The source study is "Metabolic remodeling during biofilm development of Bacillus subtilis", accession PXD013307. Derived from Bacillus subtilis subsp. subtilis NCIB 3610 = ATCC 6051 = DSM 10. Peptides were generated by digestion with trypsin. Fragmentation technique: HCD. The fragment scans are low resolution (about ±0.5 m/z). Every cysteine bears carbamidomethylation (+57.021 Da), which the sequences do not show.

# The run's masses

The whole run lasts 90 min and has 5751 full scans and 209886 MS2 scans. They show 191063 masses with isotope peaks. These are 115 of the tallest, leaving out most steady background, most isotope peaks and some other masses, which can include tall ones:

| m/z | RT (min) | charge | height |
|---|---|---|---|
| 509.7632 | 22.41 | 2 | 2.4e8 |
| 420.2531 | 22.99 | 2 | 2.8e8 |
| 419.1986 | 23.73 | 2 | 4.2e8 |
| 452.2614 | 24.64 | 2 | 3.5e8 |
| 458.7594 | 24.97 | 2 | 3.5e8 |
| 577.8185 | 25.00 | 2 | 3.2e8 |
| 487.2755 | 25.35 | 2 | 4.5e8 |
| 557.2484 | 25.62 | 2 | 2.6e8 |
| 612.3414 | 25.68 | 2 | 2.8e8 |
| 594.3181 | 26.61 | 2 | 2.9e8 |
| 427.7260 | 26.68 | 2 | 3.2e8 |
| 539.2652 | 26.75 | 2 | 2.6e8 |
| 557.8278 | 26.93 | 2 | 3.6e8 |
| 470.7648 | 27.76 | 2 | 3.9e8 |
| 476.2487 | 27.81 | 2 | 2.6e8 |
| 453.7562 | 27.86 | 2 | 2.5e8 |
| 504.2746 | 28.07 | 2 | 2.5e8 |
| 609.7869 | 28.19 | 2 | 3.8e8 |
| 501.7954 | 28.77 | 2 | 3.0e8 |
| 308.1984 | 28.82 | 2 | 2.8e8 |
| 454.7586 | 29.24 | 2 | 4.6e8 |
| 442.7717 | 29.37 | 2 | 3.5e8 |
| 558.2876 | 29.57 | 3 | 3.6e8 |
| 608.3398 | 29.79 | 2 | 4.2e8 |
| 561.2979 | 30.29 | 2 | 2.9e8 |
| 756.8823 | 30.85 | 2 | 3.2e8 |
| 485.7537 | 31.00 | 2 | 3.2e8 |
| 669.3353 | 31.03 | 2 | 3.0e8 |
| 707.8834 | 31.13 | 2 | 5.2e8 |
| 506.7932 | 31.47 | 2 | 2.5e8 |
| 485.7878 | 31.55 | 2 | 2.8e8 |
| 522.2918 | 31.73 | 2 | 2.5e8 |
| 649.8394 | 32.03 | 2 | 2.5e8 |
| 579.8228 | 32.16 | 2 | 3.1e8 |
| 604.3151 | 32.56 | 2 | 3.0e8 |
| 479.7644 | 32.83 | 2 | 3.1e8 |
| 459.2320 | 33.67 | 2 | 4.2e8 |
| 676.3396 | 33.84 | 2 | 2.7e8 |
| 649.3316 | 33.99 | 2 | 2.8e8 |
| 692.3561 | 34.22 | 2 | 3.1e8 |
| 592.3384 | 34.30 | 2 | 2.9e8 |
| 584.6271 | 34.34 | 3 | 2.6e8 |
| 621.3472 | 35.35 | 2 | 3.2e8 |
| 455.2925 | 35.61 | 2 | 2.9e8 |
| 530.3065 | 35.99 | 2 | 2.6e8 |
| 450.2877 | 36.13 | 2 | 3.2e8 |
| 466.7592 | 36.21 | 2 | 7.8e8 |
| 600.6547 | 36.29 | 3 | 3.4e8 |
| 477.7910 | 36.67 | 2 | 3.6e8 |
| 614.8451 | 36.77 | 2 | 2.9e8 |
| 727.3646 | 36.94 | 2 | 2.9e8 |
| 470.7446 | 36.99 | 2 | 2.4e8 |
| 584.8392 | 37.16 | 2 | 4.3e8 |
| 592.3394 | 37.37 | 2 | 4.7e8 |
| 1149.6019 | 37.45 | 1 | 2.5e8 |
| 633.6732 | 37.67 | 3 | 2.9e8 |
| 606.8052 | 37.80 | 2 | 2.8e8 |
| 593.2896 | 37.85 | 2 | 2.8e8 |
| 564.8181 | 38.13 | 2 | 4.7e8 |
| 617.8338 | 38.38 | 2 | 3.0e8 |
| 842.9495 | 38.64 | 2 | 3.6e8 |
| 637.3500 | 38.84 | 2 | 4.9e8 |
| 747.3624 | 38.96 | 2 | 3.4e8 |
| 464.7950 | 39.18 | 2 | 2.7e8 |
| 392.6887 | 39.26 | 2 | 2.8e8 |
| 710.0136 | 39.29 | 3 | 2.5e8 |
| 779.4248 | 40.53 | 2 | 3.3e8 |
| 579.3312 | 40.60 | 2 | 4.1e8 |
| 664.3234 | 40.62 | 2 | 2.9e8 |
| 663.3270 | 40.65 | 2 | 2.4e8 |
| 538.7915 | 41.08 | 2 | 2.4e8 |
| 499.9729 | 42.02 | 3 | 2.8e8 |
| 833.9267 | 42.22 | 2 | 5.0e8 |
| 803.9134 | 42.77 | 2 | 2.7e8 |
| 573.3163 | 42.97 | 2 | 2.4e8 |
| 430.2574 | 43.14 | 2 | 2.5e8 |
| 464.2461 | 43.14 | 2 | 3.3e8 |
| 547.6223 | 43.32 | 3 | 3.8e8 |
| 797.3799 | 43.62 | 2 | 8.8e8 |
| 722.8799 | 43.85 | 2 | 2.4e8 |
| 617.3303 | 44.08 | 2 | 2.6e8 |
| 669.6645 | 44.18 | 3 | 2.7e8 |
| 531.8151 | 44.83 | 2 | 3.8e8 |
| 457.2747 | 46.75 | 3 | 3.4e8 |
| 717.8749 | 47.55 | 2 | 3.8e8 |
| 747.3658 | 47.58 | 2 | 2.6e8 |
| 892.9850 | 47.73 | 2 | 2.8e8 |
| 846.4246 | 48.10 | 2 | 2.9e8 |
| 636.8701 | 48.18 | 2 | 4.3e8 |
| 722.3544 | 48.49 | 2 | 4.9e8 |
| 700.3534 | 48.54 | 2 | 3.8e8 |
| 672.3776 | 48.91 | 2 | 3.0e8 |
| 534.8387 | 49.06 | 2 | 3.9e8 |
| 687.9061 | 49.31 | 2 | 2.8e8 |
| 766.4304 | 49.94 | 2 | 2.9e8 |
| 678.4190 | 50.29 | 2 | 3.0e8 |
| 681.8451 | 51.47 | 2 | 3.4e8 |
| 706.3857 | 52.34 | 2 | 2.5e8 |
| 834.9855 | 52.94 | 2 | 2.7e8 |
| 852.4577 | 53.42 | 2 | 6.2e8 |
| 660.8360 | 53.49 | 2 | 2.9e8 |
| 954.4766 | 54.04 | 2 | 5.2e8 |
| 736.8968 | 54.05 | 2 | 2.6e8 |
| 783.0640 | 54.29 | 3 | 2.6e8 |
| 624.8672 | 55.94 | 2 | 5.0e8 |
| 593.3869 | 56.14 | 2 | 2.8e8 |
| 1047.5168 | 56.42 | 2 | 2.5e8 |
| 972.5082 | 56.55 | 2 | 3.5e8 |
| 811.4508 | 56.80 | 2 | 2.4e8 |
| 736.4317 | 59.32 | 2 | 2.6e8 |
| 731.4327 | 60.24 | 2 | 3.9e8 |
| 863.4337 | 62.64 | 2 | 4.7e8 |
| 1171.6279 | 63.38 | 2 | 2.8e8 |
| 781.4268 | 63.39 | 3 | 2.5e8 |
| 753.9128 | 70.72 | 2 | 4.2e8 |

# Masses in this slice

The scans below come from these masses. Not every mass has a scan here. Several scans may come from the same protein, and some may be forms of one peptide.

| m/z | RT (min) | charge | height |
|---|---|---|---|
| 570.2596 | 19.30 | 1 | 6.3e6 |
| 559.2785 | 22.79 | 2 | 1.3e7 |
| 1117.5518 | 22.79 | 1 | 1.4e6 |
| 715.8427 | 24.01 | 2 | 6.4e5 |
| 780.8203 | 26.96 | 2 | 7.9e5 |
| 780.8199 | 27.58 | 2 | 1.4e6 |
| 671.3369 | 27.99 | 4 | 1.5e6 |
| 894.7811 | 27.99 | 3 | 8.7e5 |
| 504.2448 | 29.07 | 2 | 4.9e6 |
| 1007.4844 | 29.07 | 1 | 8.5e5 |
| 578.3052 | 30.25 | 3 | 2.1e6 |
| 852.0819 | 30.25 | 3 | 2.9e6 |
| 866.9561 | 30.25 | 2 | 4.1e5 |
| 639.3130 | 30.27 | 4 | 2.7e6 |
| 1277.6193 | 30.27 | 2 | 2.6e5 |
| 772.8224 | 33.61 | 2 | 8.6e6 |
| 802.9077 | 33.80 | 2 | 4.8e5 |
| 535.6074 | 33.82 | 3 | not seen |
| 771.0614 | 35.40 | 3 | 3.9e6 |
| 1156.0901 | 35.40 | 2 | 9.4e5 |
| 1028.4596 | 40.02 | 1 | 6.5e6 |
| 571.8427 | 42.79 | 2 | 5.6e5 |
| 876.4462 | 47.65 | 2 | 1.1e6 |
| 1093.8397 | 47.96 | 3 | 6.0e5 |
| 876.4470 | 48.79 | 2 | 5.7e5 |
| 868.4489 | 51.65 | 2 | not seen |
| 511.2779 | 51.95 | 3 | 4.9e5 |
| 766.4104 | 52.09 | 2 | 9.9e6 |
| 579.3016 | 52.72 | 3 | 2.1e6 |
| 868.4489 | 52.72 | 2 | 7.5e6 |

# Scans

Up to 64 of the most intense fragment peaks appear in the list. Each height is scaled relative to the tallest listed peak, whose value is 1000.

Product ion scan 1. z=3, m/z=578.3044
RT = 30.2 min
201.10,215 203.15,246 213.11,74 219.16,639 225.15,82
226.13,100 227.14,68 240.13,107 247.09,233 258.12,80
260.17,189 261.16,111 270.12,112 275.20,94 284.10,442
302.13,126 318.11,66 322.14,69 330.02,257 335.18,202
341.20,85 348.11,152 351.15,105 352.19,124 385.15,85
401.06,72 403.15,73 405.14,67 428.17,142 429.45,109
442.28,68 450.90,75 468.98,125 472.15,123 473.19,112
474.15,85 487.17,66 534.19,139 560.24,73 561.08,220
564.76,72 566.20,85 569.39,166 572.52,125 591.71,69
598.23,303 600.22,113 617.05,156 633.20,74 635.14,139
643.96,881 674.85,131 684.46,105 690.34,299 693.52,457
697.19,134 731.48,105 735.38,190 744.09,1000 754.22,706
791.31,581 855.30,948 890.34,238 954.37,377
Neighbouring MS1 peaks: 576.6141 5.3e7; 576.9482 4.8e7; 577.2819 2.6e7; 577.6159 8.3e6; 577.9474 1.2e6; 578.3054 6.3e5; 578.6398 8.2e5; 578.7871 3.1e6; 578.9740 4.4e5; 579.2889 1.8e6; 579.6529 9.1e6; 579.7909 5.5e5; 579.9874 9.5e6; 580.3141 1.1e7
Call: DMTVSAIDRLNQNKK (99%)
Explained peaks: 219.16 is a2+ | 247.09 is b2+ | 258.12 is y2-NH3+ | 275.20 is y2+ | 330.02 is b3-H2O+ | 348.11 is b3+ | 450.90 is y7++ | 534.19 is b5+ | 564.76 is y9++ | 572.52 is precursor-H2O+++ | 643.96 is y11++ | 693.52 is y12++ | 744.09 is y13++

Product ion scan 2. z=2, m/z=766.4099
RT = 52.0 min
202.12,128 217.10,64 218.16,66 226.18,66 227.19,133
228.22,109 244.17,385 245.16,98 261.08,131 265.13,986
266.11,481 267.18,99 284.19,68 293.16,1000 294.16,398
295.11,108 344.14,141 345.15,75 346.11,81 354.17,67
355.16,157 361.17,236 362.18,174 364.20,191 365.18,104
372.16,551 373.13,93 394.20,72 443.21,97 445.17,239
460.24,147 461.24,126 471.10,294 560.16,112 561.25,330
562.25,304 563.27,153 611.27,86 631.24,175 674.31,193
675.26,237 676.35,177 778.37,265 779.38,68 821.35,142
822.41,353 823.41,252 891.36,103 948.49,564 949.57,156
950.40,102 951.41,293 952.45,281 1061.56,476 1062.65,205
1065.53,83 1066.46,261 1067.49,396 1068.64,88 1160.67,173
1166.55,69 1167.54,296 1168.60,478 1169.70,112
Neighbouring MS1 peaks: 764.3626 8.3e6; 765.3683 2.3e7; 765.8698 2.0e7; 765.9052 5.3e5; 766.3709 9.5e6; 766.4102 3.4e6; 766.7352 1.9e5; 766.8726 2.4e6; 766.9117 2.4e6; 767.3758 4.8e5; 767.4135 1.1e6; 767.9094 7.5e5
Call: DQQVLGLFADGGLAK (99%)
Explained peaks: 218.16 is y2+ | 226.18 is b2-H2O+ | 244.17 is b2+ | 344.14 is a3+ | 354.17 is b3-H2O+ | 355.16 is b3-NH3+ | 372.16 is b3+ | 373.13 is b3+ 13C | 443.21 is a4+ | 445.17 is y5+ | 471.10 is b4+ | 560.16 is y6+ | 631.24 is y7+ | 778.37 is y8+ | 779.38 is y8+ 13C | 891.36 is y9+ | 948.49 is y10+ | 949.57 is y10+ 13C | 1061.56 is y11+ | 1062.65 is y11+ 13C | 1160.67 is y12+

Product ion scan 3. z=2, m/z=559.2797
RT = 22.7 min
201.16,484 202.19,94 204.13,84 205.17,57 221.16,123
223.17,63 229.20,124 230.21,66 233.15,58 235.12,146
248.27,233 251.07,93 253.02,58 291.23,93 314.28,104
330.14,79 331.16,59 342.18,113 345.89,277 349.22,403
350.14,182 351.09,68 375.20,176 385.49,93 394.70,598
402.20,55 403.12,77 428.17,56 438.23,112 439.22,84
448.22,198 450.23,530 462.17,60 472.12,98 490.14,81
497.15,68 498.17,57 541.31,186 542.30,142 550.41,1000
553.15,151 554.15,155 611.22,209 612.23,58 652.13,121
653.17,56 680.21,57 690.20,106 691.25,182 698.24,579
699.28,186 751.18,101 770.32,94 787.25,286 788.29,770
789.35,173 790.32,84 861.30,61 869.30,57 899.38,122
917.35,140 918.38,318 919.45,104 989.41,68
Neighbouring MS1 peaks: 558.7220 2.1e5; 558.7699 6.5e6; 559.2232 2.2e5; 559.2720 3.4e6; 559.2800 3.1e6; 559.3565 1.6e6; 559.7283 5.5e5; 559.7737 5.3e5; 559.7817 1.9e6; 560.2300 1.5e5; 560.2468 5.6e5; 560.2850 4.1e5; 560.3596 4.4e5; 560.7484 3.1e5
Call: QAGYSYVTTK (99%)
Explained peaks: 229.20 is a3+ | 248.27 is y2+ | 349.22 is y3+ | 402.20 is b4-H2O+ | 403.12 is b4-NH3+ | 448.22 is y4+ | 490.14 is b5-NH3+ | 550.41 is precursor-H2O++ | 611.22 is y5+ | 612.23 is y5+ 13C | 652.13 is b6-H2O+ | 680.21 is y6-H2O+ | 698.24 is y6+ | 699.28 is y6+ 13C | 751.18 is b7-H2O+ | 861.30 is y7+ | 918.38 is y8+ | 919.45 is y8+ 13C | 989.41 is y9+

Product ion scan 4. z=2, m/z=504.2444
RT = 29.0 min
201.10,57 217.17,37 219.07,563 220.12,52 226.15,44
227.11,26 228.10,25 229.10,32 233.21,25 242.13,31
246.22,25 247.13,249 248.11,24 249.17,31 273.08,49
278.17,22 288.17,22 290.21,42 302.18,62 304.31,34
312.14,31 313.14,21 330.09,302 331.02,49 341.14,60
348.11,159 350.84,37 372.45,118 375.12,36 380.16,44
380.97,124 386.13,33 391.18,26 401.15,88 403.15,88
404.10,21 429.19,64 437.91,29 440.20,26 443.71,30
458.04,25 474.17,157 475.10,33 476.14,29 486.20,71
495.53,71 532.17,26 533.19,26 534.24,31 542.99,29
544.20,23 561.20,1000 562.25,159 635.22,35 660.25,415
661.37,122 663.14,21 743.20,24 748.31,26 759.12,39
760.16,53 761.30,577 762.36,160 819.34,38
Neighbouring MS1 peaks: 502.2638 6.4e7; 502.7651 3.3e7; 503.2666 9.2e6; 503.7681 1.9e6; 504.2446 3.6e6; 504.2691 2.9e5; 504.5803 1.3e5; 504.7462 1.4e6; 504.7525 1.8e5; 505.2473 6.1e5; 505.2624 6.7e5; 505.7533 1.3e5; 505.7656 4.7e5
Relative to scan 1, the neutral mass is about 725.42 Da lighter. The peaks in common include that scan's b2+, b3+ and b5+. Moved by the same mass, divided by the ion's charge: that scan's y13++ to 380.97 (y7++ here).
Call: DMTVSAIDR (99%)
Explained peaks: 219.07 is a2+ | 247.13 is b2+ | 273.08 is y2-NH3+ | 290.21 is y2+ | 330.09 is b3-H2O+ | 348.11 is b3+ | 380.97 is y7++ | 386.13 is y3-NH3+ | 403.15 is y3+ | 404.10 is y3+ 13C | 429.19 is b4-H2O+ | 474.17 is y4+ | 475.10 is y4+ 13C | 534.24 is b5+ | 561.20 is y5+ | 562.25 is y5+ 13C | 660.25 is y6+ | 661.37 is y6+ 13C | 761.30 is y7+ | 762.36 is y7+ 13C

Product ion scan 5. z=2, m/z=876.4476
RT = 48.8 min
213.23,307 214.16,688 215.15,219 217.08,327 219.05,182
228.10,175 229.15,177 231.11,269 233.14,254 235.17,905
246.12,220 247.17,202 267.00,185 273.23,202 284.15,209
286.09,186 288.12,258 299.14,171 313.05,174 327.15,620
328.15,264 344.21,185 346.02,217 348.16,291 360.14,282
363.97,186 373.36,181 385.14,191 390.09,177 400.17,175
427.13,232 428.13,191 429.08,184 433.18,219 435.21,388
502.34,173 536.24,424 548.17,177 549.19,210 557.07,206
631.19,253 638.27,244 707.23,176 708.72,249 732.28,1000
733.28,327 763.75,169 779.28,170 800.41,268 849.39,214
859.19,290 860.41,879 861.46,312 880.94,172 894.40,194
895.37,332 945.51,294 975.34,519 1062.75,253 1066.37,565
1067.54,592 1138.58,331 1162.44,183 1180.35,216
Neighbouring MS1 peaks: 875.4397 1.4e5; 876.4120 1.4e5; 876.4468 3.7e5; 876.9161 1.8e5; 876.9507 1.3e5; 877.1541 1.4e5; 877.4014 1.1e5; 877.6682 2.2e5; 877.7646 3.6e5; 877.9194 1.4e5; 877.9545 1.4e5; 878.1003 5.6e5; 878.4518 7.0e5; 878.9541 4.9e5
Call: NVIVM[Oxidation]IGDGMGTPYIR (90%)
Explained peaks: 214.16 is b2+ | 288.12 is y2+ | 299.14 is a3+ | 327.15 is b3+ | 433.18 is y3-H2O+ | 548.17 is y4+ | 894.40 is y8+ | 1066.37 is y10+

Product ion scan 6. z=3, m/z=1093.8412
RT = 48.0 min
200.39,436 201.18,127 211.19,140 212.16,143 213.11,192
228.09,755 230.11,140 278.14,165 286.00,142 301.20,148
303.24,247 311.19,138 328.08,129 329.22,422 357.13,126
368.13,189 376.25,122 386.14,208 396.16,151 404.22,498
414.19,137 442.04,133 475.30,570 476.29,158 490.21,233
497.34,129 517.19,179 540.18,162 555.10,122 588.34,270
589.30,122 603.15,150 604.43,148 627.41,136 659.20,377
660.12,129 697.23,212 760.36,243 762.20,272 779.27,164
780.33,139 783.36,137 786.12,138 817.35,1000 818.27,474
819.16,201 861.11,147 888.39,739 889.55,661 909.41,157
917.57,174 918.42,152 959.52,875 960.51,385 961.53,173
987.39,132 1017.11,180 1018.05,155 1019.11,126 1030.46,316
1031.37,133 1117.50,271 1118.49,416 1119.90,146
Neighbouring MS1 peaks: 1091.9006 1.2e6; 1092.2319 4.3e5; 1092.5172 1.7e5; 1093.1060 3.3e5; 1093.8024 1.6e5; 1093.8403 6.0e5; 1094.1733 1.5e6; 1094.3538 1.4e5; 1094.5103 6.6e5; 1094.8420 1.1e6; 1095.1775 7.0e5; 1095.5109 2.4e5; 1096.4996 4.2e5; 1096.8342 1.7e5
Call: NLTGMMMTHPDDPDYNITDSAAAGTALATGVK (99%)
Explained peaks: 228.09 is b2+ | 301.20 is a3+ | 303.24 is y3+ | 311.19 is b3-H2O+ | 329.22 is b3+ | 368.13 is b4-H2O+ | 386.14 is b4+ | 404.22 is y4+ | 475.30 is y5+ | 476.29 is y5+ 13C | 517.19 is b5+ | 588.34 is y6+ | 589.30 is y6+ 13C | 659.20 is y7+ | 660.12 is y7+ 13C | 760.36 is y8+ | 762.20 is b7-NH3+ | 779.27 is b7+ | 817.35 is y9+ | 818.27 is y9+ 13C | 888.39 is y10+ | 917.57 is b16++ | 959.52 is y11+ | 960.51 is y11+ 13C | 1030.46 is y12+ | 1031.37 is y12+ 13C | 1117.50 is y13+

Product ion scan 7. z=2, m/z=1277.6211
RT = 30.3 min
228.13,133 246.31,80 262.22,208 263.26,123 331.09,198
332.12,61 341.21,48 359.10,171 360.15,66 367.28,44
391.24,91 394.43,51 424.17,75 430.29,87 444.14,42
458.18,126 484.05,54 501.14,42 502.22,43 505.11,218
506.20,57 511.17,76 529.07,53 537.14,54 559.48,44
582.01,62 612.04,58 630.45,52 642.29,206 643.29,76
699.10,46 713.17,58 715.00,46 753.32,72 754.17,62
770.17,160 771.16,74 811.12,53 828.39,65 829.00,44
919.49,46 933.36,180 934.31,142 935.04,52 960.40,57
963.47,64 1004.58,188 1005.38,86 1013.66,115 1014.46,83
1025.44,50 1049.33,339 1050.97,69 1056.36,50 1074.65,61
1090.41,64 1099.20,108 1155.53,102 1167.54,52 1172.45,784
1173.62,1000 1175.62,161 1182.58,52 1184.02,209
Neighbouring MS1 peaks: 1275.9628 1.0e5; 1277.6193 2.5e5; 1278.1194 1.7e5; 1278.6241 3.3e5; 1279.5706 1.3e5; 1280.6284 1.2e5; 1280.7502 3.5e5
Call: STGLVATSEINHATPAAYGAHNESR (99%)
Explained peaks: 228.13 is b3-H2O+ | 262.22 is y2+ | 331.09 is a4+ | 341.21 is b4-H2O+ | 359.10 is b4+ | 391.24 is y3+ | 430.29 is a5+ | 458.18 is b5+ | 501.14 is a6+ | 505.11 is y4+ | 506.20 is y4+ 13C | 511.17 is b6-H2O+ | 529.07 is b6+ | 630.45 is b7+ | 642.29 is y5+ | 643.29 is y5+ 13C | 713.17 is y6+ | 753.32 is y7-NH3+ | 770.17 is y7+ | 771.16 is y7+ 13C | 828.39 is b9-H2O+ | 919.49 is y17++ | 933.36 is y8+ | 1004.58 is y9+ or y19-H2O++ | 1013.66 is y19++ | 1049.33 is y20++ | 1056.36 is b11-NH3+ | 1155.53 is y11-NH3+ or y22++ | 1172.45 is y11+ | 1182.58 is a12+ | 1184.02 is y23++

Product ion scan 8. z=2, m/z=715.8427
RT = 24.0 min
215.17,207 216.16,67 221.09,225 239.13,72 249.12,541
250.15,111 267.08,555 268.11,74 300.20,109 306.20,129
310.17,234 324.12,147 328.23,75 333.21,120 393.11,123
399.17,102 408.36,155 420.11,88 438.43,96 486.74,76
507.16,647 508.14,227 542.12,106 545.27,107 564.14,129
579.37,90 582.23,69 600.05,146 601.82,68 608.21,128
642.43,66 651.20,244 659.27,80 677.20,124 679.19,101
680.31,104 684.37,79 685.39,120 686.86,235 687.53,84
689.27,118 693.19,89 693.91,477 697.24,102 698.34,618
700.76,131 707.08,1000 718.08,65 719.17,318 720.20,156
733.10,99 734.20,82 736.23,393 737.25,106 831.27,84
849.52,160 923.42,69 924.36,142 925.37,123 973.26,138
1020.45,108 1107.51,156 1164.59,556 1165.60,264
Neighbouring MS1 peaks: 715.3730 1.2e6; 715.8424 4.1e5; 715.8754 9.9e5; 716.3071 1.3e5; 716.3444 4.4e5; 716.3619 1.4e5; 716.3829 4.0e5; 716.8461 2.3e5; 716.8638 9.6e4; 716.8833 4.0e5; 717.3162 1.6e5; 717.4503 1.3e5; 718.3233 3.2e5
Call: EHGSGNLGATNAFR (99%)
Explained peaks: 239.13 is a2+ | 249.12 is b2-H2O+ | 267.08 is b2+ | 324.12 is b3+ | 393.11 is b4-H2O+ or y3+ | 507.16 is y4+ | 508.14 is y4+ 13C | 564.14 is b6-H2O+ | 582.23 is b6+ | 608.21 is y5+ | 642.43 is y13-H2O++ | 677.20 is b7-H2O+ | 679.19 is y6+ | 707.08 is precursor-H2O++ | 736.23 is y7+ | 737.25 is y7+ 13C | 849.52 is y8+ | 924.36 is b10+ | 1020.45 is y10+ or b11-H2O+ | 1107.51 is y11+ | 1164.59 is y12+ | 1165.60 is y12+ 13C

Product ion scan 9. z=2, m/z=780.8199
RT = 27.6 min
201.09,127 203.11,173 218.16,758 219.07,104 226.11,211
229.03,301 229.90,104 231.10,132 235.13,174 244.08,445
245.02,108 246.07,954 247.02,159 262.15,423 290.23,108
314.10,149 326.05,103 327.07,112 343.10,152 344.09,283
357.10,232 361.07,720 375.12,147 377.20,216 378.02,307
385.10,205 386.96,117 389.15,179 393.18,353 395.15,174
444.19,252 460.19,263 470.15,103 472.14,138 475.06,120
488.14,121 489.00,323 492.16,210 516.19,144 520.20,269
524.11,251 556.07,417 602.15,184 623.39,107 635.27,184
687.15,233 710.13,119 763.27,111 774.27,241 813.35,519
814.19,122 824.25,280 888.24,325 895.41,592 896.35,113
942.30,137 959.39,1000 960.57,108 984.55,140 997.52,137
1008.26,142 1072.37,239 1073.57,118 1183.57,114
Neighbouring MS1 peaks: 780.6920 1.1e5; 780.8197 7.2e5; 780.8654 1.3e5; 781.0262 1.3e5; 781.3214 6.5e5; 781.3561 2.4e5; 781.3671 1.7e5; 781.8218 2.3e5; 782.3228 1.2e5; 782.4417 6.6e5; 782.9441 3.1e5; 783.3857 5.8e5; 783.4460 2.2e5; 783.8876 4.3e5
Call: NMDQIANSYM[Oxidation]DDK (99%)
Explained peaks: 218.16 is a2+ | 229.03 is b2-NH3+ | 246.07 is b2+ | 262.15 is y2+ | 343.10 is b3-H2O+ | 344.09 is b3-NH3+ | 361.07 is b3+ | 377.20 is y3+ | 472.14 is b4-NH3+ | 489.00 is b4+ | 524.11 is y4+ | 602.15 is b5+ | 687.15 is y5+ | 774.27 is y6+ | 888.24 is y7+ | 942.30 is y8-NH3+ | 959.39 is y8+ | 960.57 is y8+ 13C | 1072.37 is y9+

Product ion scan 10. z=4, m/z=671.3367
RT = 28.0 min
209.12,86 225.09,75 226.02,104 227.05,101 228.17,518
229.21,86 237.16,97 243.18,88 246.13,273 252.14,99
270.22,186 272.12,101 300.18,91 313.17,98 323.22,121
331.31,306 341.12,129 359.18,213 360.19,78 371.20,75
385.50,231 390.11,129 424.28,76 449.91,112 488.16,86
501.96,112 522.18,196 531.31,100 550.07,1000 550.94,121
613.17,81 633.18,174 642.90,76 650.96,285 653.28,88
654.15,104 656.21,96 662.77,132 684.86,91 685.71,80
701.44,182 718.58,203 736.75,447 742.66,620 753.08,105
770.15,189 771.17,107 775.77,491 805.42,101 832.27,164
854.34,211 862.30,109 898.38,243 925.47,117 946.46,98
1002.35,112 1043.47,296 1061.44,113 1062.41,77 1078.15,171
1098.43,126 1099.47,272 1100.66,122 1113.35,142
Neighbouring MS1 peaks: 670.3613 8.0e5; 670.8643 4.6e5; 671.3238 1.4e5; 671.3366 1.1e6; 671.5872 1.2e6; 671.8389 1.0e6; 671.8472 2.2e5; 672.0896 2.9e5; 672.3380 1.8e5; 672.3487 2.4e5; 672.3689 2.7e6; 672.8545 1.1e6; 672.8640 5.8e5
Relative to scan 7, this peptide measures about 128.09 Da heavier. The peaks in common include that scan's b4+. Shifted by that mass: that scan's y2+ to 390.11 (y3+ here), y4+ to 633.18 (y5+ here), y5+ to 770.15 (y6+ here), y7+ to 898.38 (y8+ here), y8+ to 1061.44 (y9+ here).
Call: STGLVATSEINHATPAAYGAHNESRK (99%)
Explained peaks: 246.13 is b3+ | 341.12 is b4-H2O+ | 359.18 is b4+ | 390.11 is y3+ | 531.31 is y9++ or y15-H2O+++ | 633.18 is y5+ | 650.96 is y12++ | 656.21 is y18+++ | 701.44 is y13++ | 736.75 is y14++ | 742.66 is y21+++ | 770.15 is y6+ | 771.17 is y6+ 13C | 775.77 is b16++ | 805.42 is y15++ | 832.27 is y24+++ | 862.30 is y16++ | 898.38 is y8+ | 1043.47 is y9-H2O+ | 1061.44 is y9+ | 1062.41 is y9+ 13C | 1113.35 is y21++

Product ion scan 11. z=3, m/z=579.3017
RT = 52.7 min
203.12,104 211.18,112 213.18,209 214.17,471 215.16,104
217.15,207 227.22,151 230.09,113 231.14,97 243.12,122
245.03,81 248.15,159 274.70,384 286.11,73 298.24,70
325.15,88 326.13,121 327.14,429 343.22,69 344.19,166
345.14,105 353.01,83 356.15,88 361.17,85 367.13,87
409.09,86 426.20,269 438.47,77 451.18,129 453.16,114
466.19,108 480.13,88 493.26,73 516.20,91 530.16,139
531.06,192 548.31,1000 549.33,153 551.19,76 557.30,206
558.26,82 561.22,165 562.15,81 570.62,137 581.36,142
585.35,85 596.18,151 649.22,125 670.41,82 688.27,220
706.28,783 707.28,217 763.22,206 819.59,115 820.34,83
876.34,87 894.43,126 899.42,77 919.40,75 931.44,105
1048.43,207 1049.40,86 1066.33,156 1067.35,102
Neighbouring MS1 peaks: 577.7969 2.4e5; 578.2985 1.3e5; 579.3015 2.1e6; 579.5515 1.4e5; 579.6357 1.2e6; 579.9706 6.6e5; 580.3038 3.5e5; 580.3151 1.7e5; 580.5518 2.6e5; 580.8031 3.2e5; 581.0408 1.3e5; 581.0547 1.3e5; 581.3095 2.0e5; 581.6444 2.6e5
Against scan 5, this peptide measures about 16.00 Da lighter. Recurring here: scan 5's b2+, b3+, y4+ and y8+.
Call: NVIVMIGDGMGTPYIR (99%)
Explained peaks: 214.17 is b2+ | 274.70 is y4++ | 325.15 is y5++ | 327.14 is b3+ | 426.20 is b4+ | 451.18 is y3+ | 516.20 is b10++ | 548.31 is y4+ | 549.33 is y4+ 13C | 557.30 is b5+ | 558.26 is b5+ 13C | 649.22 is y5+ | 670.41 is b6+ | 688.27 is y6-H2O+ | 706.28 is y6+ | 707.28 is y6+ 13C | 894.43 is y8+ | 899.42 is b9+

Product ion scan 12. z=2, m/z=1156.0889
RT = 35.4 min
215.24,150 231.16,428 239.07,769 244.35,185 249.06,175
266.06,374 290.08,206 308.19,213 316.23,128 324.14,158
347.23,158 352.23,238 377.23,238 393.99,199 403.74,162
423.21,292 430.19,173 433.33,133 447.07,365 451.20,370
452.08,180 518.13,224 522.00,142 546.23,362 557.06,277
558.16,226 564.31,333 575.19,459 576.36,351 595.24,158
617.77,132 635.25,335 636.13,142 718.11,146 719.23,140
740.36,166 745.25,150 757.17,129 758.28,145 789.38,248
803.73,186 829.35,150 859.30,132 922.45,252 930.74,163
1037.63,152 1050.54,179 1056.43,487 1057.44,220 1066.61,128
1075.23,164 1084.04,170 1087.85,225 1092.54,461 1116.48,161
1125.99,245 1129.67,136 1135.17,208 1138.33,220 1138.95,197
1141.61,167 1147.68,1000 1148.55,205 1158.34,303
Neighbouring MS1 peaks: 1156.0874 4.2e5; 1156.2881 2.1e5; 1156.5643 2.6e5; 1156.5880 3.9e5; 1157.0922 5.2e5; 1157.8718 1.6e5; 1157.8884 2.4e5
Call: HTLVIATADHTTGGFTIGANGEK (99%)
Explained peaks: 239.07 is b2+ | 324.14 is a3+ | 352.23 is b3+ | 423.21 is a4+ | 430.19 is y4-NH3+ | 447.07 is y4+ | 451.20 is b4+ | 518.13 is y5+ | 546.23 is b5-H2O+ | 564.31 is b5+ | 575.19 is y6+ | 635.25 is b6+ | 636.13 is b6+ 13C | 789.38 is y8+ or b8-H2O+ | 922.45 is b9+ | 1050.54 is y11+

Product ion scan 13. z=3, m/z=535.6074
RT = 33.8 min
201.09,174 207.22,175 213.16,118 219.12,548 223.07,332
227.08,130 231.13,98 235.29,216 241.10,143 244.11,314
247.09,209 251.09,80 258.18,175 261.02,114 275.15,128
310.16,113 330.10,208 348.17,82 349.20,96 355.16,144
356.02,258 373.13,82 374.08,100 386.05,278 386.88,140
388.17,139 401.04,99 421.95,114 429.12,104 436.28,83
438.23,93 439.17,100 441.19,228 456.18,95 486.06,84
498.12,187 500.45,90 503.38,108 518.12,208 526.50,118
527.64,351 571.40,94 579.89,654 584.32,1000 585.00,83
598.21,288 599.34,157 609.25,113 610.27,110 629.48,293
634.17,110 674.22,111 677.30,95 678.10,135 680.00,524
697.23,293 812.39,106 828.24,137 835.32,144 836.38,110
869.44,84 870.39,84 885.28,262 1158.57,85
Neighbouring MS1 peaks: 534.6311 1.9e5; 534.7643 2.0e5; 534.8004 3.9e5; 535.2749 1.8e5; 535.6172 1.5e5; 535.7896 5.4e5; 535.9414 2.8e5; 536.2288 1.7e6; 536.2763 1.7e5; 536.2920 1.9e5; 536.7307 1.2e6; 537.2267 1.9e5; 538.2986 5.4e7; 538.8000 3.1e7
Relative to scan 1, the neutral mass is about 128.09 Da lighter. Shared peaks include scan 1's b2+ and b3+. Shifted by that mass, divided by the ion's charge: that scan's y11++ to 579.89 (y10++ here), y12++ to 629.48 (y11++ here), y13++ to 680.00 (y12++ here).
Call: DMTVSAIDRLNQNK (99%)
Explained peaks: 219.12 is a2+ | 244.11 is y2-NH3+ | 247.09 is b2+ | 261.02 is y2+ | 330.10 is b3-H2O+ | 348.17 is b3+ | 429.12 is b4-H2O+ | 503.38 is y4+ | 579.89 is y10++ | 629.48 is y11++ | 680.00 is y12++ | 1158.57 is y10+

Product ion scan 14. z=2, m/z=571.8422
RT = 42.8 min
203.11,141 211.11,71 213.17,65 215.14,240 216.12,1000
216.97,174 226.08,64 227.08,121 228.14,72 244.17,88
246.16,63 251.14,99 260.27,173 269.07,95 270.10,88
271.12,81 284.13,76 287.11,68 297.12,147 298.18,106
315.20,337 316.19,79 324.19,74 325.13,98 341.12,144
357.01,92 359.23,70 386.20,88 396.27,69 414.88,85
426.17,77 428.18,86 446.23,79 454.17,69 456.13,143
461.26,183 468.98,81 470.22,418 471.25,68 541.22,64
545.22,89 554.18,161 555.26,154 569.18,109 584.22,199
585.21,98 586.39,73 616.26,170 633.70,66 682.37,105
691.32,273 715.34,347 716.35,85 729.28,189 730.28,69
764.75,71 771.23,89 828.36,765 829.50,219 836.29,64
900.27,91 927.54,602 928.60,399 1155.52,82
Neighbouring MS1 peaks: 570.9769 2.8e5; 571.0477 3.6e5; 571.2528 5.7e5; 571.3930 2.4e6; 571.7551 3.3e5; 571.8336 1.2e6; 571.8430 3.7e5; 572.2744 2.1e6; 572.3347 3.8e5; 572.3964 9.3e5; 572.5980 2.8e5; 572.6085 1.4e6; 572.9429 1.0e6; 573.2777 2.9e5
Call: AGSVVIAGDILK (99%)
Explained peaks: 216.12 is b3+ | 260.27 is y2+ | 287.11 is a4+ | 297.12 is b4-H2O+ | 315.20 is b4+ | 386.20 is a5+ | 396.27 is b5-H2O+ | 414.88 is y8++ | 470.22 is y4-H2O+ | 545.22 is y5+ | 616.26 is y6+ | 729.28 is y7+ | 730.28 is y7+ 13C | 828.36 is y8+ | 829.50 is y8+ 13C | 927.54 is y9+ | 928.60 is y9+ 13C

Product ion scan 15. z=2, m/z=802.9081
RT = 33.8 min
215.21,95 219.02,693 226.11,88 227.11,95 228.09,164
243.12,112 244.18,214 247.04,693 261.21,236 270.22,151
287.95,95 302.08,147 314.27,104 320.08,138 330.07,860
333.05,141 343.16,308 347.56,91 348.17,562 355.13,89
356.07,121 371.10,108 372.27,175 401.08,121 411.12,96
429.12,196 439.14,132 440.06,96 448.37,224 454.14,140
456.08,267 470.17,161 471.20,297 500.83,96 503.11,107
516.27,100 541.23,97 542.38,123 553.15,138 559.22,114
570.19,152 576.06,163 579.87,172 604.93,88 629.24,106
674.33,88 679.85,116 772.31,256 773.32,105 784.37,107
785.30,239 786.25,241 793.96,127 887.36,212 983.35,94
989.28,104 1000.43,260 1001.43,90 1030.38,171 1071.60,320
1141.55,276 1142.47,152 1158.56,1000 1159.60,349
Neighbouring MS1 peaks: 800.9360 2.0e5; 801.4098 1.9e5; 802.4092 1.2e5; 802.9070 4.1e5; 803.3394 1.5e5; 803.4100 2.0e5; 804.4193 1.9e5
Same neutral mass as scan 13, at another charge and at about the same time. The peaks in common include scan 13's b2+, b3+, y2+, y4+, y10+, y10++ and y12++.
Call: DMTVSAIDRLNQNK (99%)
Explained peaks: 219.02 is a2+ | 243.12 is y2-H2O+ | 244.18 is y2-NH3+ | 247.04 is b2+ | 261.21 is y2+ | 320.08 is a3+ | 330.07 is b3-H2O+ | 348.17 is b3+ | 371.10 is y3-H2O+ | 429.12 is b4-H2O+ | 500.83 is y8++ | 503.11 is y4+ | 516.27 is b5-H2O+ | 579.87 is y10++ | 679.85 is y12++ | 772.31 is y6+ | 773.32 is y6+ 13C | 793.96 is precursor-H2O++ | 887.36 is y7+ | 989.28 is b9+ | 1000.43 is y8+ | 1001.43 is y8+ 13C | 1071.60 is y9+ | 1141.55 is y10-NH3+ | 1142.47 is y10-NH3+ 13C | 1158.56 is y10+ | 1159.60 is y10+ 13C

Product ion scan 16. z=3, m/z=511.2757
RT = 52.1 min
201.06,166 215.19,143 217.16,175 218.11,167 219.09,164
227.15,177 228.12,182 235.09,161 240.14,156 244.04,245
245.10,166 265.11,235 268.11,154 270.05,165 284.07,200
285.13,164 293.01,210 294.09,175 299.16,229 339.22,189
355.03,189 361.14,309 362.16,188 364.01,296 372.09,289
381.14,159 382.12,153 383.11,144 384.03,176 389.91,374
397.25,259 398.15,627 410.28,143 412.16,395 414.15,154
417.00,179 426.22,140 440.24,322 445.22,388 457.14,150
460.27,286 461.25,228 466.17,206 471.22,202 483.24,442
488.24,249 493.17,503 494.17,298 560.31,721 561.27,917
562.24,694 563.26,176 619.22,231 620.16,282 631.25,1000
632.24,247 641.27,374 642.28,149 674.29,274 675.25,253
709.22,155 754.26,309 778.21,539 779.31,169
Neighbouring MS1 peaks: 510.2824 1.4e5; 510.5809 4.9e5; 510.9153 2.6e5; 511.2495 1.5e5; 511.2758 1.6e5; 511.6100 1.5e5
The same neutral mass as scan 2, in a different charge state and at about the same time. Recurring here: scan 2's b2+, b3+, b4+, y2+, y5+, y6+ and y7+.
Call: DQQVLGLFADGGLAK (99%)
Explained peaks: 201.06 is y2-NH3+ | 218.11 is y2+ | 244.04 is b2+ | 355.03 is b3-NH3+ | 372.09 is b3+ | 389.91 is y8++ | 445.22 is y5+ | 471.22 is b4+ | 560.31 is y6+ | 631.25 is y7+ | 632.24 is y7+ 13C | 641.27 is b6+ | 642.28 is b6+ 13C | 754.26 is b7+

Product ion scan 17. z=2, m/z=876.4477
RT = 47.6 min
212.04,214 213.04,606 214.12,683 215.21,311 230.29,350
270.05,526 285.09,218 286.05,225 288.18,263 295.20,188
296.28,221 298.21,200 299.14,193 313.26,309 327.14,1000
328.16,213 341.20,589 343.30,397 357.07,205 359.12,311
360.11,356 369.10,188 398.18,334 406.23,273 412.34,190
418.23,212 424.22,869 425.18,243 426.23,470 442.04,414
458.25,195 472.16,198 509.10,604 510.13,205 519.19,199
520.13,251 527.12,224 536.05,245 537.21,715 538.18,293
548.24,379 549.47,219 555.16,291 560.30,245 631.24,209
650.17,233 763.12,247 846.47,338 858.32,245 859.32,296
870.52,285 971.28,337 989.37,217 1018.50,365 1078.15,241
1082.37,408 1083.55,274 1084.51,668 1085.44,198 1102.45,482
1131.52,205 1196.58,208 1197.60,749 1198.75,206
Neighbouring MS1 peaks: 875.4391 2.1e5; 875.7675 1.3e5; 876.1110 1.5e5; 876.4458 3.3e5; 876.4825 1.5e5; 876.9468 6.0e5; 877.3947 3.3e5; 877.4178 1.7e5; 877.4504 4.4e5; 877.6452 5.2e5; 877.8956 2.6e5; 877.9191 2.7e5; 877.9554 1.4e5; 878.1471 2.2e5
Same precursor as scan 5. A modification may sit on another residue here, which would move the fragments between the two sites. The peaks in common include that scan's b2+, b3+, y2+ and y4+.
Call: NVIVMIGDGM[Oxidation]GTPYIR (75%); else NVIVM[Oxidation]IGDGMGTPYIR (15%)
Explained peaks (top candidate): 214.12 is b2+ | 270.05 is y2-H2O+ | 288.18 is y2+ | 327.14 is b3+ | 398.18 is a4+ | 426.23 is b4+ | 548.24 is y4+ | 631.24 is y5-H2O+ | 1082.37 is y10+ | 1083.55 is y10+ 13C

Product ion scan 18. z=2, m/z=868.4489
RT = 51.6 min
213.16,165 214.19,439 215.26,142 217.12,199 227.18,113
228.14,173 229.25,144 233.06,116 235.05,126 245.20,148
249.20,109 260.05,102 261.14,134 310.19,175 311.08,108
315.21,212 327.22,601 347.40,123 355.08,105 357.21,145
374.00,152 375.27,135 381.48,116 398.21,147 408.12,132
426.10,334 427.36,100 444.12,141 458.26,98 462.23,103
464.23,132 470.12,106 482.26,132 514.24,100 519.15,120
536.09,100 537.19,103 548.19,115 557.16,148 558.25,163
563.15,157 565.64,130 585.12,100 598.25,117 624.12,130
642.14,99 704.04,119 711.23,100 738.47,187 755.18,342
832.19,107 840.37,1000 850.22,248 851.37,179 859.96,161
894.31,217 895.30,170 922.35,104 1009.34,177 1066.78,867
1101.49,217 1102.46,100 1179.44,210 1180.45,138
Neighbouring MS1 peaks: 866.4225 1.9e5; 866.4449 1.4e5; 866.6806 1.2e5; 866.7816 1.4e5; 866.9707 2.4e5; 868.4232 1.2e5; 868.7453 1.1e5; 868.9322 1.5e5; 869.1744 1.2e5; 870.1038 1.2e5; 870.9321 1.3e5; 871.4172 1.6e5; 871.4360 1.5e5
Same neutral mass as scan 11, at another charge. The peaks in common include that scan's b2+, b3+, b4+, b5+, y4+ and y8+.
Call: NVIVMIGDGMGTPYIR (99%)
Explained peaks: 214.19 is b2+ | 327.22 is b3+ | 398.21 is a4+ | 408.12 is b4-H2O+ | 426.10 is b4+ | 548.19 is y4+ | 557.16 is b5+ | 894.31 is y8+ | 1009.34 is y9+ | 1179.44 is y11+ | 1180.45 is y11+ 13C

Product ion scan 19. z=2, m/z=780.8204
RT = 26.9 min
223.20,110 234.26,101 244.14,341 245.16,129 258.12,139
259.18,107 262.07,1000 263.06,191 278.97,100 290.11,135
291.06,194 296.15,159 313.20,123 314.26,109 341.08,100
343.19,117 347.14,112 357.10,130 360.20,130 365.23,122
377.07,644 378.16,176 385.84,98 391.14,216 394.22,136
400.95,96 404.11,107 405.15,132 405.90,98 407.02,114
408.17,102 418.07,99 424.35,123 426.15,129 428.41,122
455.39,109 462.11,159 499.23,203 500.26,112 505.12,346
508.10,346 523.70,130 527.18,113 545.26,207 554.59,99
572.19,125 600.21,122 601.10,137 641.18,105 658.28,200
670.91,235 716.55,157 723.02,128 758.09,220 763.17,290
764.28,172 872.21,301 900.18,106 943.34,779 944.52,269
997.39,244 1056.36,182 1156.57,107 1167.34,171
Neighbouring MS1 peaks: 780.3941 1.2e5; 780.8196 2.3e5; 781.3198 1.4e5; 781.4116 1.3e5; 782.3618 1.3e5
Call: NM[Oxidation]DQIANSYMDDK (99%)
Explained peaks: 262.07 is y2+ | 377.07 is y3+ or b3+ | 505.12 is b4+ | 508.10 is y4+ | 600.21 is b5-H2O+ | 601.10 is b5-NH3+ | 758.09 is y6+ | 872.21 is y7+ | 943.34 is y8+ | 944.52 is y8+ 13C | 1056.36 is y9+ | 1167.34 is b10-NH3+

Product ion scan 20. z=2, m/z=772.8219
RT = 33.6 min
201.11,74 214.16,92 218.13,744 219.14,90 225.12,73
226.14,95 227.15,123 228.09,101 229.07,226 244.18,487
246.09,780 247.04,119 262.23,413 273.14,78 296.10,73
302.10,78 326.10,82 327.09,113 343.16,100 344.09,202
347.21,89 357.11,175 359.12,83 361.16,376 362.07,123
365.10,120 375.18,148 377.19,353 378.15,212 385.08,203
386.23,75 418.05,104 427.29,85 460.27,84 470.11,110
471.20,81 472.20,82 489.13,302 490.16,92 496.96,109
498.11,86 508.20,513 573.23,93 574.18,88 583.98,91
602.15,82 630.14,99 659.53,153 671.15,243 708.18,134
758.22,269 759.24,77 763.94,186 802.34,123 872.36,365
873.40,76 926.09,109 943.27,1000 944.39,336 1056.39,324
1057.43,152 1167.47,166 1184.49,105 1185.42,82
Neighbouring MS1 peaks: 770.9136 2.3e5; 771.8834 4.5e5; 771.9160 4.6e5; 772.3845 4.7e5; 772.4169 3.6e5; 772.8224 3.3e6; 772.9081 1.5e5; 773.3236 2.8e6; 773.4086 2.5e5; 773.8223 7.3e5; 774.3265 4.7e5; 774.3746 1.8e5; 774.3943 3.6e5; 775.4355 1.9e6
Relative to scan 9, the neutral mass is about 16.00 Da lighter. Shared peaks include scan 9's b2+, b3+, b4+, b5+, y2+ and y3+. Shifted by that mass: that scan's y4+ to 508.20, y5+ to 671.15, y6+ to 758.22, y7+ to 872.36, y8+ to 943.27.
Call: NMDQIANSYMDDK (99%)
Explained peaks: 218.13 is a2+ | 229.07 is b2-NH3+ | 246.09 is b2+ | 262.23 is y2+ | 343.16 is b3-H2O+ | 344.09 is b3-NH3+ | 359.12 is y3-H2O+ | 361.16 is b3+ | 362.07 is b3+ 13C | 377.19 is y3+ | 472.20 is b4-NH3+ or y8++ | 489.13 is b4+ | 490.16 is b4+ 13C | 508.20 is y4+ | 602.15 is b5+ | 671.15 is y5+ | 758.22 is y6+ | 763.94 is precursor-H2O++ | 872.36 is y7+ | 873.40 is y7+ 13C | 943.27 is y8+ | 944.39 is y8+ 13C | 1056.39 is y9+ | 1057.43 is y9+ 13C | 1167.47 is y10-NH3+ | 1184.49 is y10+ | 1185.42 is y10+ 13C

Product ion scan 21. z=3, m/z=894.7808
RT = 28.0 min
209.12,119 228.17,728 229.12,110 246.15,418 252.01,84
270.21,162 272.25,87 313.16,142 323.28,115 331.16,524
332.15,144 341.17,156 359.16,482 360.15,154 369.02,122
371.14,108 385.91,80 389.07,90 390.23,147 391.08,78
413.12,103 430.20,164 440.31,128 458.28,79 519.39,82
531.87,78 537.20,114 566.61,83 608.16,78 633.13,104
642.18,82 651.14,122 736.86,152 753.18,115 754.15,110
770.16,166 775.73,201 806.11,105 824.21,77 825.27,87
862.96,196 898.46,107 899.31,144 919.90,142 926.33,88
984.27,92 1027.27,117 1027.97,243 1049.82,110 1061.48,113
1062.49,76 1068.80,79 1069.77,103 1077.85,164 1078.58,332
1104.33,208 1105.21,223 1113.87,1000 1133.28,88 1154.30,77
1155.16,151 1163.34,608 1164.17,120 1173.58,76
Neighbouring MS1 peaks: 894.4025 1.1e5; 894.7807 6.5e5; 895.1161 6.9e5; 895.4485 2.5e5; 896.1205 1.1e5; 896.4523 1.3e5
Same neutral mass as scan 10, in a different charge state and at about the same time. Recurring here: scan 10's b3+, b4+, y3+, y8+, y9+ and y14++.
Call: STGLVATSEINHATPAAYGAHNESRK (99%)
Explained peaks: 228.17 is b3-H2O+ | 246.15 is b3+ | 331.16 is a4+ | 341.17 is b4-H2O+ | 359.16 is b4+ | 360.15 is b4+ 13C | 385.91 is y6++ | 390.23 is y3+ | 440.31 is b5-H2O+ | 458.28 is b5+ | 519.39 is y4+ | 736.86 is y14++ | 775.73 is b16++ or y22+++ | 824.21 is y7-NH3+ | 898.46 is y8+ | 1027.27 is y19++ | 1061.48 is y9+ | 1062.49 is y9+ 13C | 1077.85 is y20++

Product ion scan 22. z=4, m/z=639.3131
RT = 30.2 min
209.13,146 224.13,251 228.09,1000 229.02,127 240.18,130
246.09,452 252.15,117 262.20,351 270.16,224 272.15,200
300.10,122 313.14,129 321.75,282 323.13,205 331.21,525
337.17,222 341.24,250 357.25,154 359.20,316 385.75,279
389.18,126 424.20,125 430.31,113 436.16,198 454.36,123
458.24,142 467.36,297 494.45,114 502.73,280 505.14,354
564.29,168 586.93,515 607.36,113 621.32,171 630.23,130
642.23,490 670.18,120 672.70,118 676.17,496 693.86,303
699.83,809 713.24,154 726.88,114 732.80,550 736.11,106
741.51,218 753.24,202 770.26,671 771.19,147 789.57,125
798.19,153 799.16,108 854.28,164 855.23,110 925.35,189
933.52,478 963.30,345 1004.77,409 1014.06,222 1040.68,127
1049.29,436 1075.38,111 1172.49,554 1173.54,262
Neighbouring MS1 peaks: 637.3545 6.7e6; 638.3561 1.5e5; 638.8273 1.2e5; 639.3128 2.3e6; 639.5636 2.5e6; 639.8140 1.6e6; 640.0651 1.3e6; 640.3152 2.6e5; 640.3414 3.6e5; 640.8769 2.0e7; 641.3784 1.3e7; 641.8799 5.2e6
The same neutral mass as scan 7, in a different charge state and at about the same time. The peaks in common include scan 7's y2+, y4+, y5+, y6+, y7+, y8+, y11+ and y20++.
Call: STGLVATSEINHATPAAYGAHNESR (99%)
Explained peaks: 228.09 is b3-H2O+ | 246.09 is b3+ | 262.20 is y2+ | 321.75 is y5++ | 341.24 is b4-H2O+ | 357.25 is y6++ | 359.20 is b4+ | 385.75 is y7++ | 458.24 is b5+ | 467.36 is y8++ | 502.73 is y9++ | 505.14 is y4+ | 586.93 is y11++ | 630.23 is b7+ | 642.23 is y5+ | 672.70 is y13++ | 676.17 is y19+++ | 699.83 is y20+++ | 713.24 is y6+ | 741.51 is y14++ | 753.24 is y7-NH3+ | 770.26 is y7+ | 771.19 is y7+ 13C | 789.57 is y23+++ or y15-H2O++ | 933.52 is y8+ | 963.30 is y18++ | 1049.29 is y20++ | 1075.38 is y10+ | 1172.49 is y11+ | 1173.54 is y11+ 13C

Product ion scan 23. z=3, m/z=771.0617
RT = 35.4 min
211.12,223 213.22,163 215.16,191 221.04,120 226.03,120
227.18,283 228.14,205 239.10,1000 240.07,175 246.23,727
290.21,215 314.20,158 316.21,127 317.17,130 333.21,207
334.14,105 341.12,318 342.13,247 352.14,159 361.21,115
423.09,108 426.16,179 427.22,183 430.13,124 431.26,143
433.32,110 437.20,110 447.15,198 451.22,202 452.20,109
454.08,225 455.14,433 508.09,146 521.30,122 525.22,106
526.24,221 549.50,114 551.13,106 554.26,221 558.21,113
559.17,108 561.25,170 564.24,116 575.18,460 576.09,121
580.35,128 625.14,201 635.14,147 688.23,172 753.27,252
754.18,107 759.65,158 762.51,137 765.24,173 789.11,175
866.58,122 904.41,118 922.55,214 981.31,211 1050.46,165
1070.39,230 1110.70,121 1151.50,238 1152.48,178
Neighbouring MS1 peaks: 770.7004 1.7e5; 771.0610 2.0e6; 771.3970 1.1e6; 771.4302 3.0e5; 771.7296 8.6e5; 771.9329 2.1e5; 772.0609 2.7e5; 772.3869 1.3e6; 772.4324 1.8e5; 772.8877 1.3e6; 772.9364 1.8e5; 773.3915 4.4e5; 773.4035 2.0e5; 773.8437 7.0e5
The same neutral mass as scan 12, at another charge and at about the same time. The peaks in common include scan 12's b2+, b3+, b4+, b5+, b9+, y4+, y6+ and y11+.
Call: HTLVIATADHTTGGFTIGANGEK (99%)
Explained peaks: 211.12 is a2+ | 221.04 is b2-H2O+ | 239.10 is b2+ | 333.21 is y3+ | 352.14 is b3+ | 430.13 is y4-NH3+ | 447.15 is y4+ | 451.22 is b4+ | 526.24 is y11++ or y16+++ | 558.21 is y6-NH3+ | 564.24 is b5+ | 575.18 is y6+ | 576.09 is y6+ 13C | 688.23 is y7+ or b14++ | 765.24 is precursor-H2O+++ | 904.41 is b9-H2O+ | 922.55 is b9+ | 1050.46 is y11+ | 1151.50 is y12+ | 1152.48 is y12+ 13C

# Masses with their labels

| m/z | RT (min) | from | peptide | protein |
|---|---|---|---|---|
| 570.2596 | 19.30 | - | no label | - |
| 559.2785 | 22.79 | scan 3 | QAGYSYVTTK | phoA |
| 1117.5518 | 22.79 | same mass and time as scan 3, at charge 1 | QAGYSYVTTK | phoA |
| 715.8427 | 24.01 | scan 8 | EHGSGNLGATNAFR | plsY |
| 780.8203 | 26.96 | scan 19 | NM[Oxidation]DQIANSYMDDK | phoA |
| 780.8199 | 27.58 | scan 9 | NMDQIANSYM[Oxidation]DDK | phoA |
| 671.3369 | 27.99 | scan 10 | STGLVATSEINHATPAAYGAHNESRK | phoA |
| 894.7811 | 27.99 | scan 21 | STGLVATSEINHATPAAYGAHNESRK | phoA |
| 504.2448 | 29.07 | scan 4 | DMTVSAIDR | phoA |
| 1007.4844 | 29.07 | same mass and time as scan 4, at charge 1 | DMTVSAIDR | phoA |
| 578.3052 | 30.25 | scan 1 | DMTVSAIDRLNQNKK | phoA |
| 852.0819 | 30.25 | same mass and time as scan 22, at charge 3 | STGLVATSEINHATPAAYGAHNESR | phoA |
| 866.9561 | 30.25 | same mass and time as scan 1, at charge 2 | DMTVSAIDRLNQNKK | phoA |
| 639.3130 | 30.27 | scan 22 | STGLVATSEINHATPAAYGAHNESR | phoA |
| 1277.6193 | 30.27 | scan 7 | STGLVATSEINHATPAAYGAHNESR | phoA |
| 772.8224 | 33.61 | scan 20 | NMDQIANSYMDDK | phoA |
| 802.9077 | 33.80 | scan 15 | DMTVSAIDRLNQNK | phoA |
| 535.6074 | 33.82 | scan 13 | DMTVSAIDRLNQNK | phoA |
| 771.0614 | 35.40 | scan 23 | HTLVIATADHTTGGFTIGANGEK | phoA |
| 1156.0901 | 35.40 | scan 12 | HTLVIATADHTTGGFTIGANGEK | phoA |
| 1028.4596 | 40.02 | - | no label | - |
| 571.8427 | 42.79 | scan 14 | AGSVVIAGDILK | plsY |
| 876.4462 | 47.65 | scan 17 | NVIVMIGDGM[Oxidation]GTPYIR (site uncertain) | phoA |
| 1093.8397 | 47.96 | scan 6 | NLTGMMMTHPDDPDYNITDSAAAGTALATGVK | phoA |
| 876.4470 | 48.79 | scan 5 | NVIVM[Oxidation]IGDGMGTPYIR | phoA |
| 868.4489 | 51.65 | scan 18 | NVIVMIGDGMGTPYIR | phoA |
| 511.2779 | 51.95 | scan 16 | DQQVLGLFADGGLAK | phoA |
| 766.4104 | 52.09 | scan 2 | DQQVLGLFADGGLAK | phoA |
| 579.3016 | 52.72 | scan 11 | NVIVMIGDGMGTPYIR | phoA |
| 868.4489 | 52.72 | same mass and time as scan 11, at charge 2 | NVIVMIGDGMGTPYIR | phoA |

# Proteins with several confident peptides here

- Scans 1, 2, 3, 4, 5, 6, 7, 9, 10, 11, 12, 13, 15, 16, 17, 18, 19, 20, 21, 22 and 23: 11 peptides of Alkaline phosphatase 4 (phoA, P19406). These scans cover residues 51-66, 89-120, 148-186, 217-226, 234-248, 261-275 and 321-343 of its 461 residues.
- Scans 8 and 14: 2 peptides of Glycerol-3-phosphate acyltransferase (plsY, Q45064). These scans cover residues 33-46 and 52-63 of its 193 residues.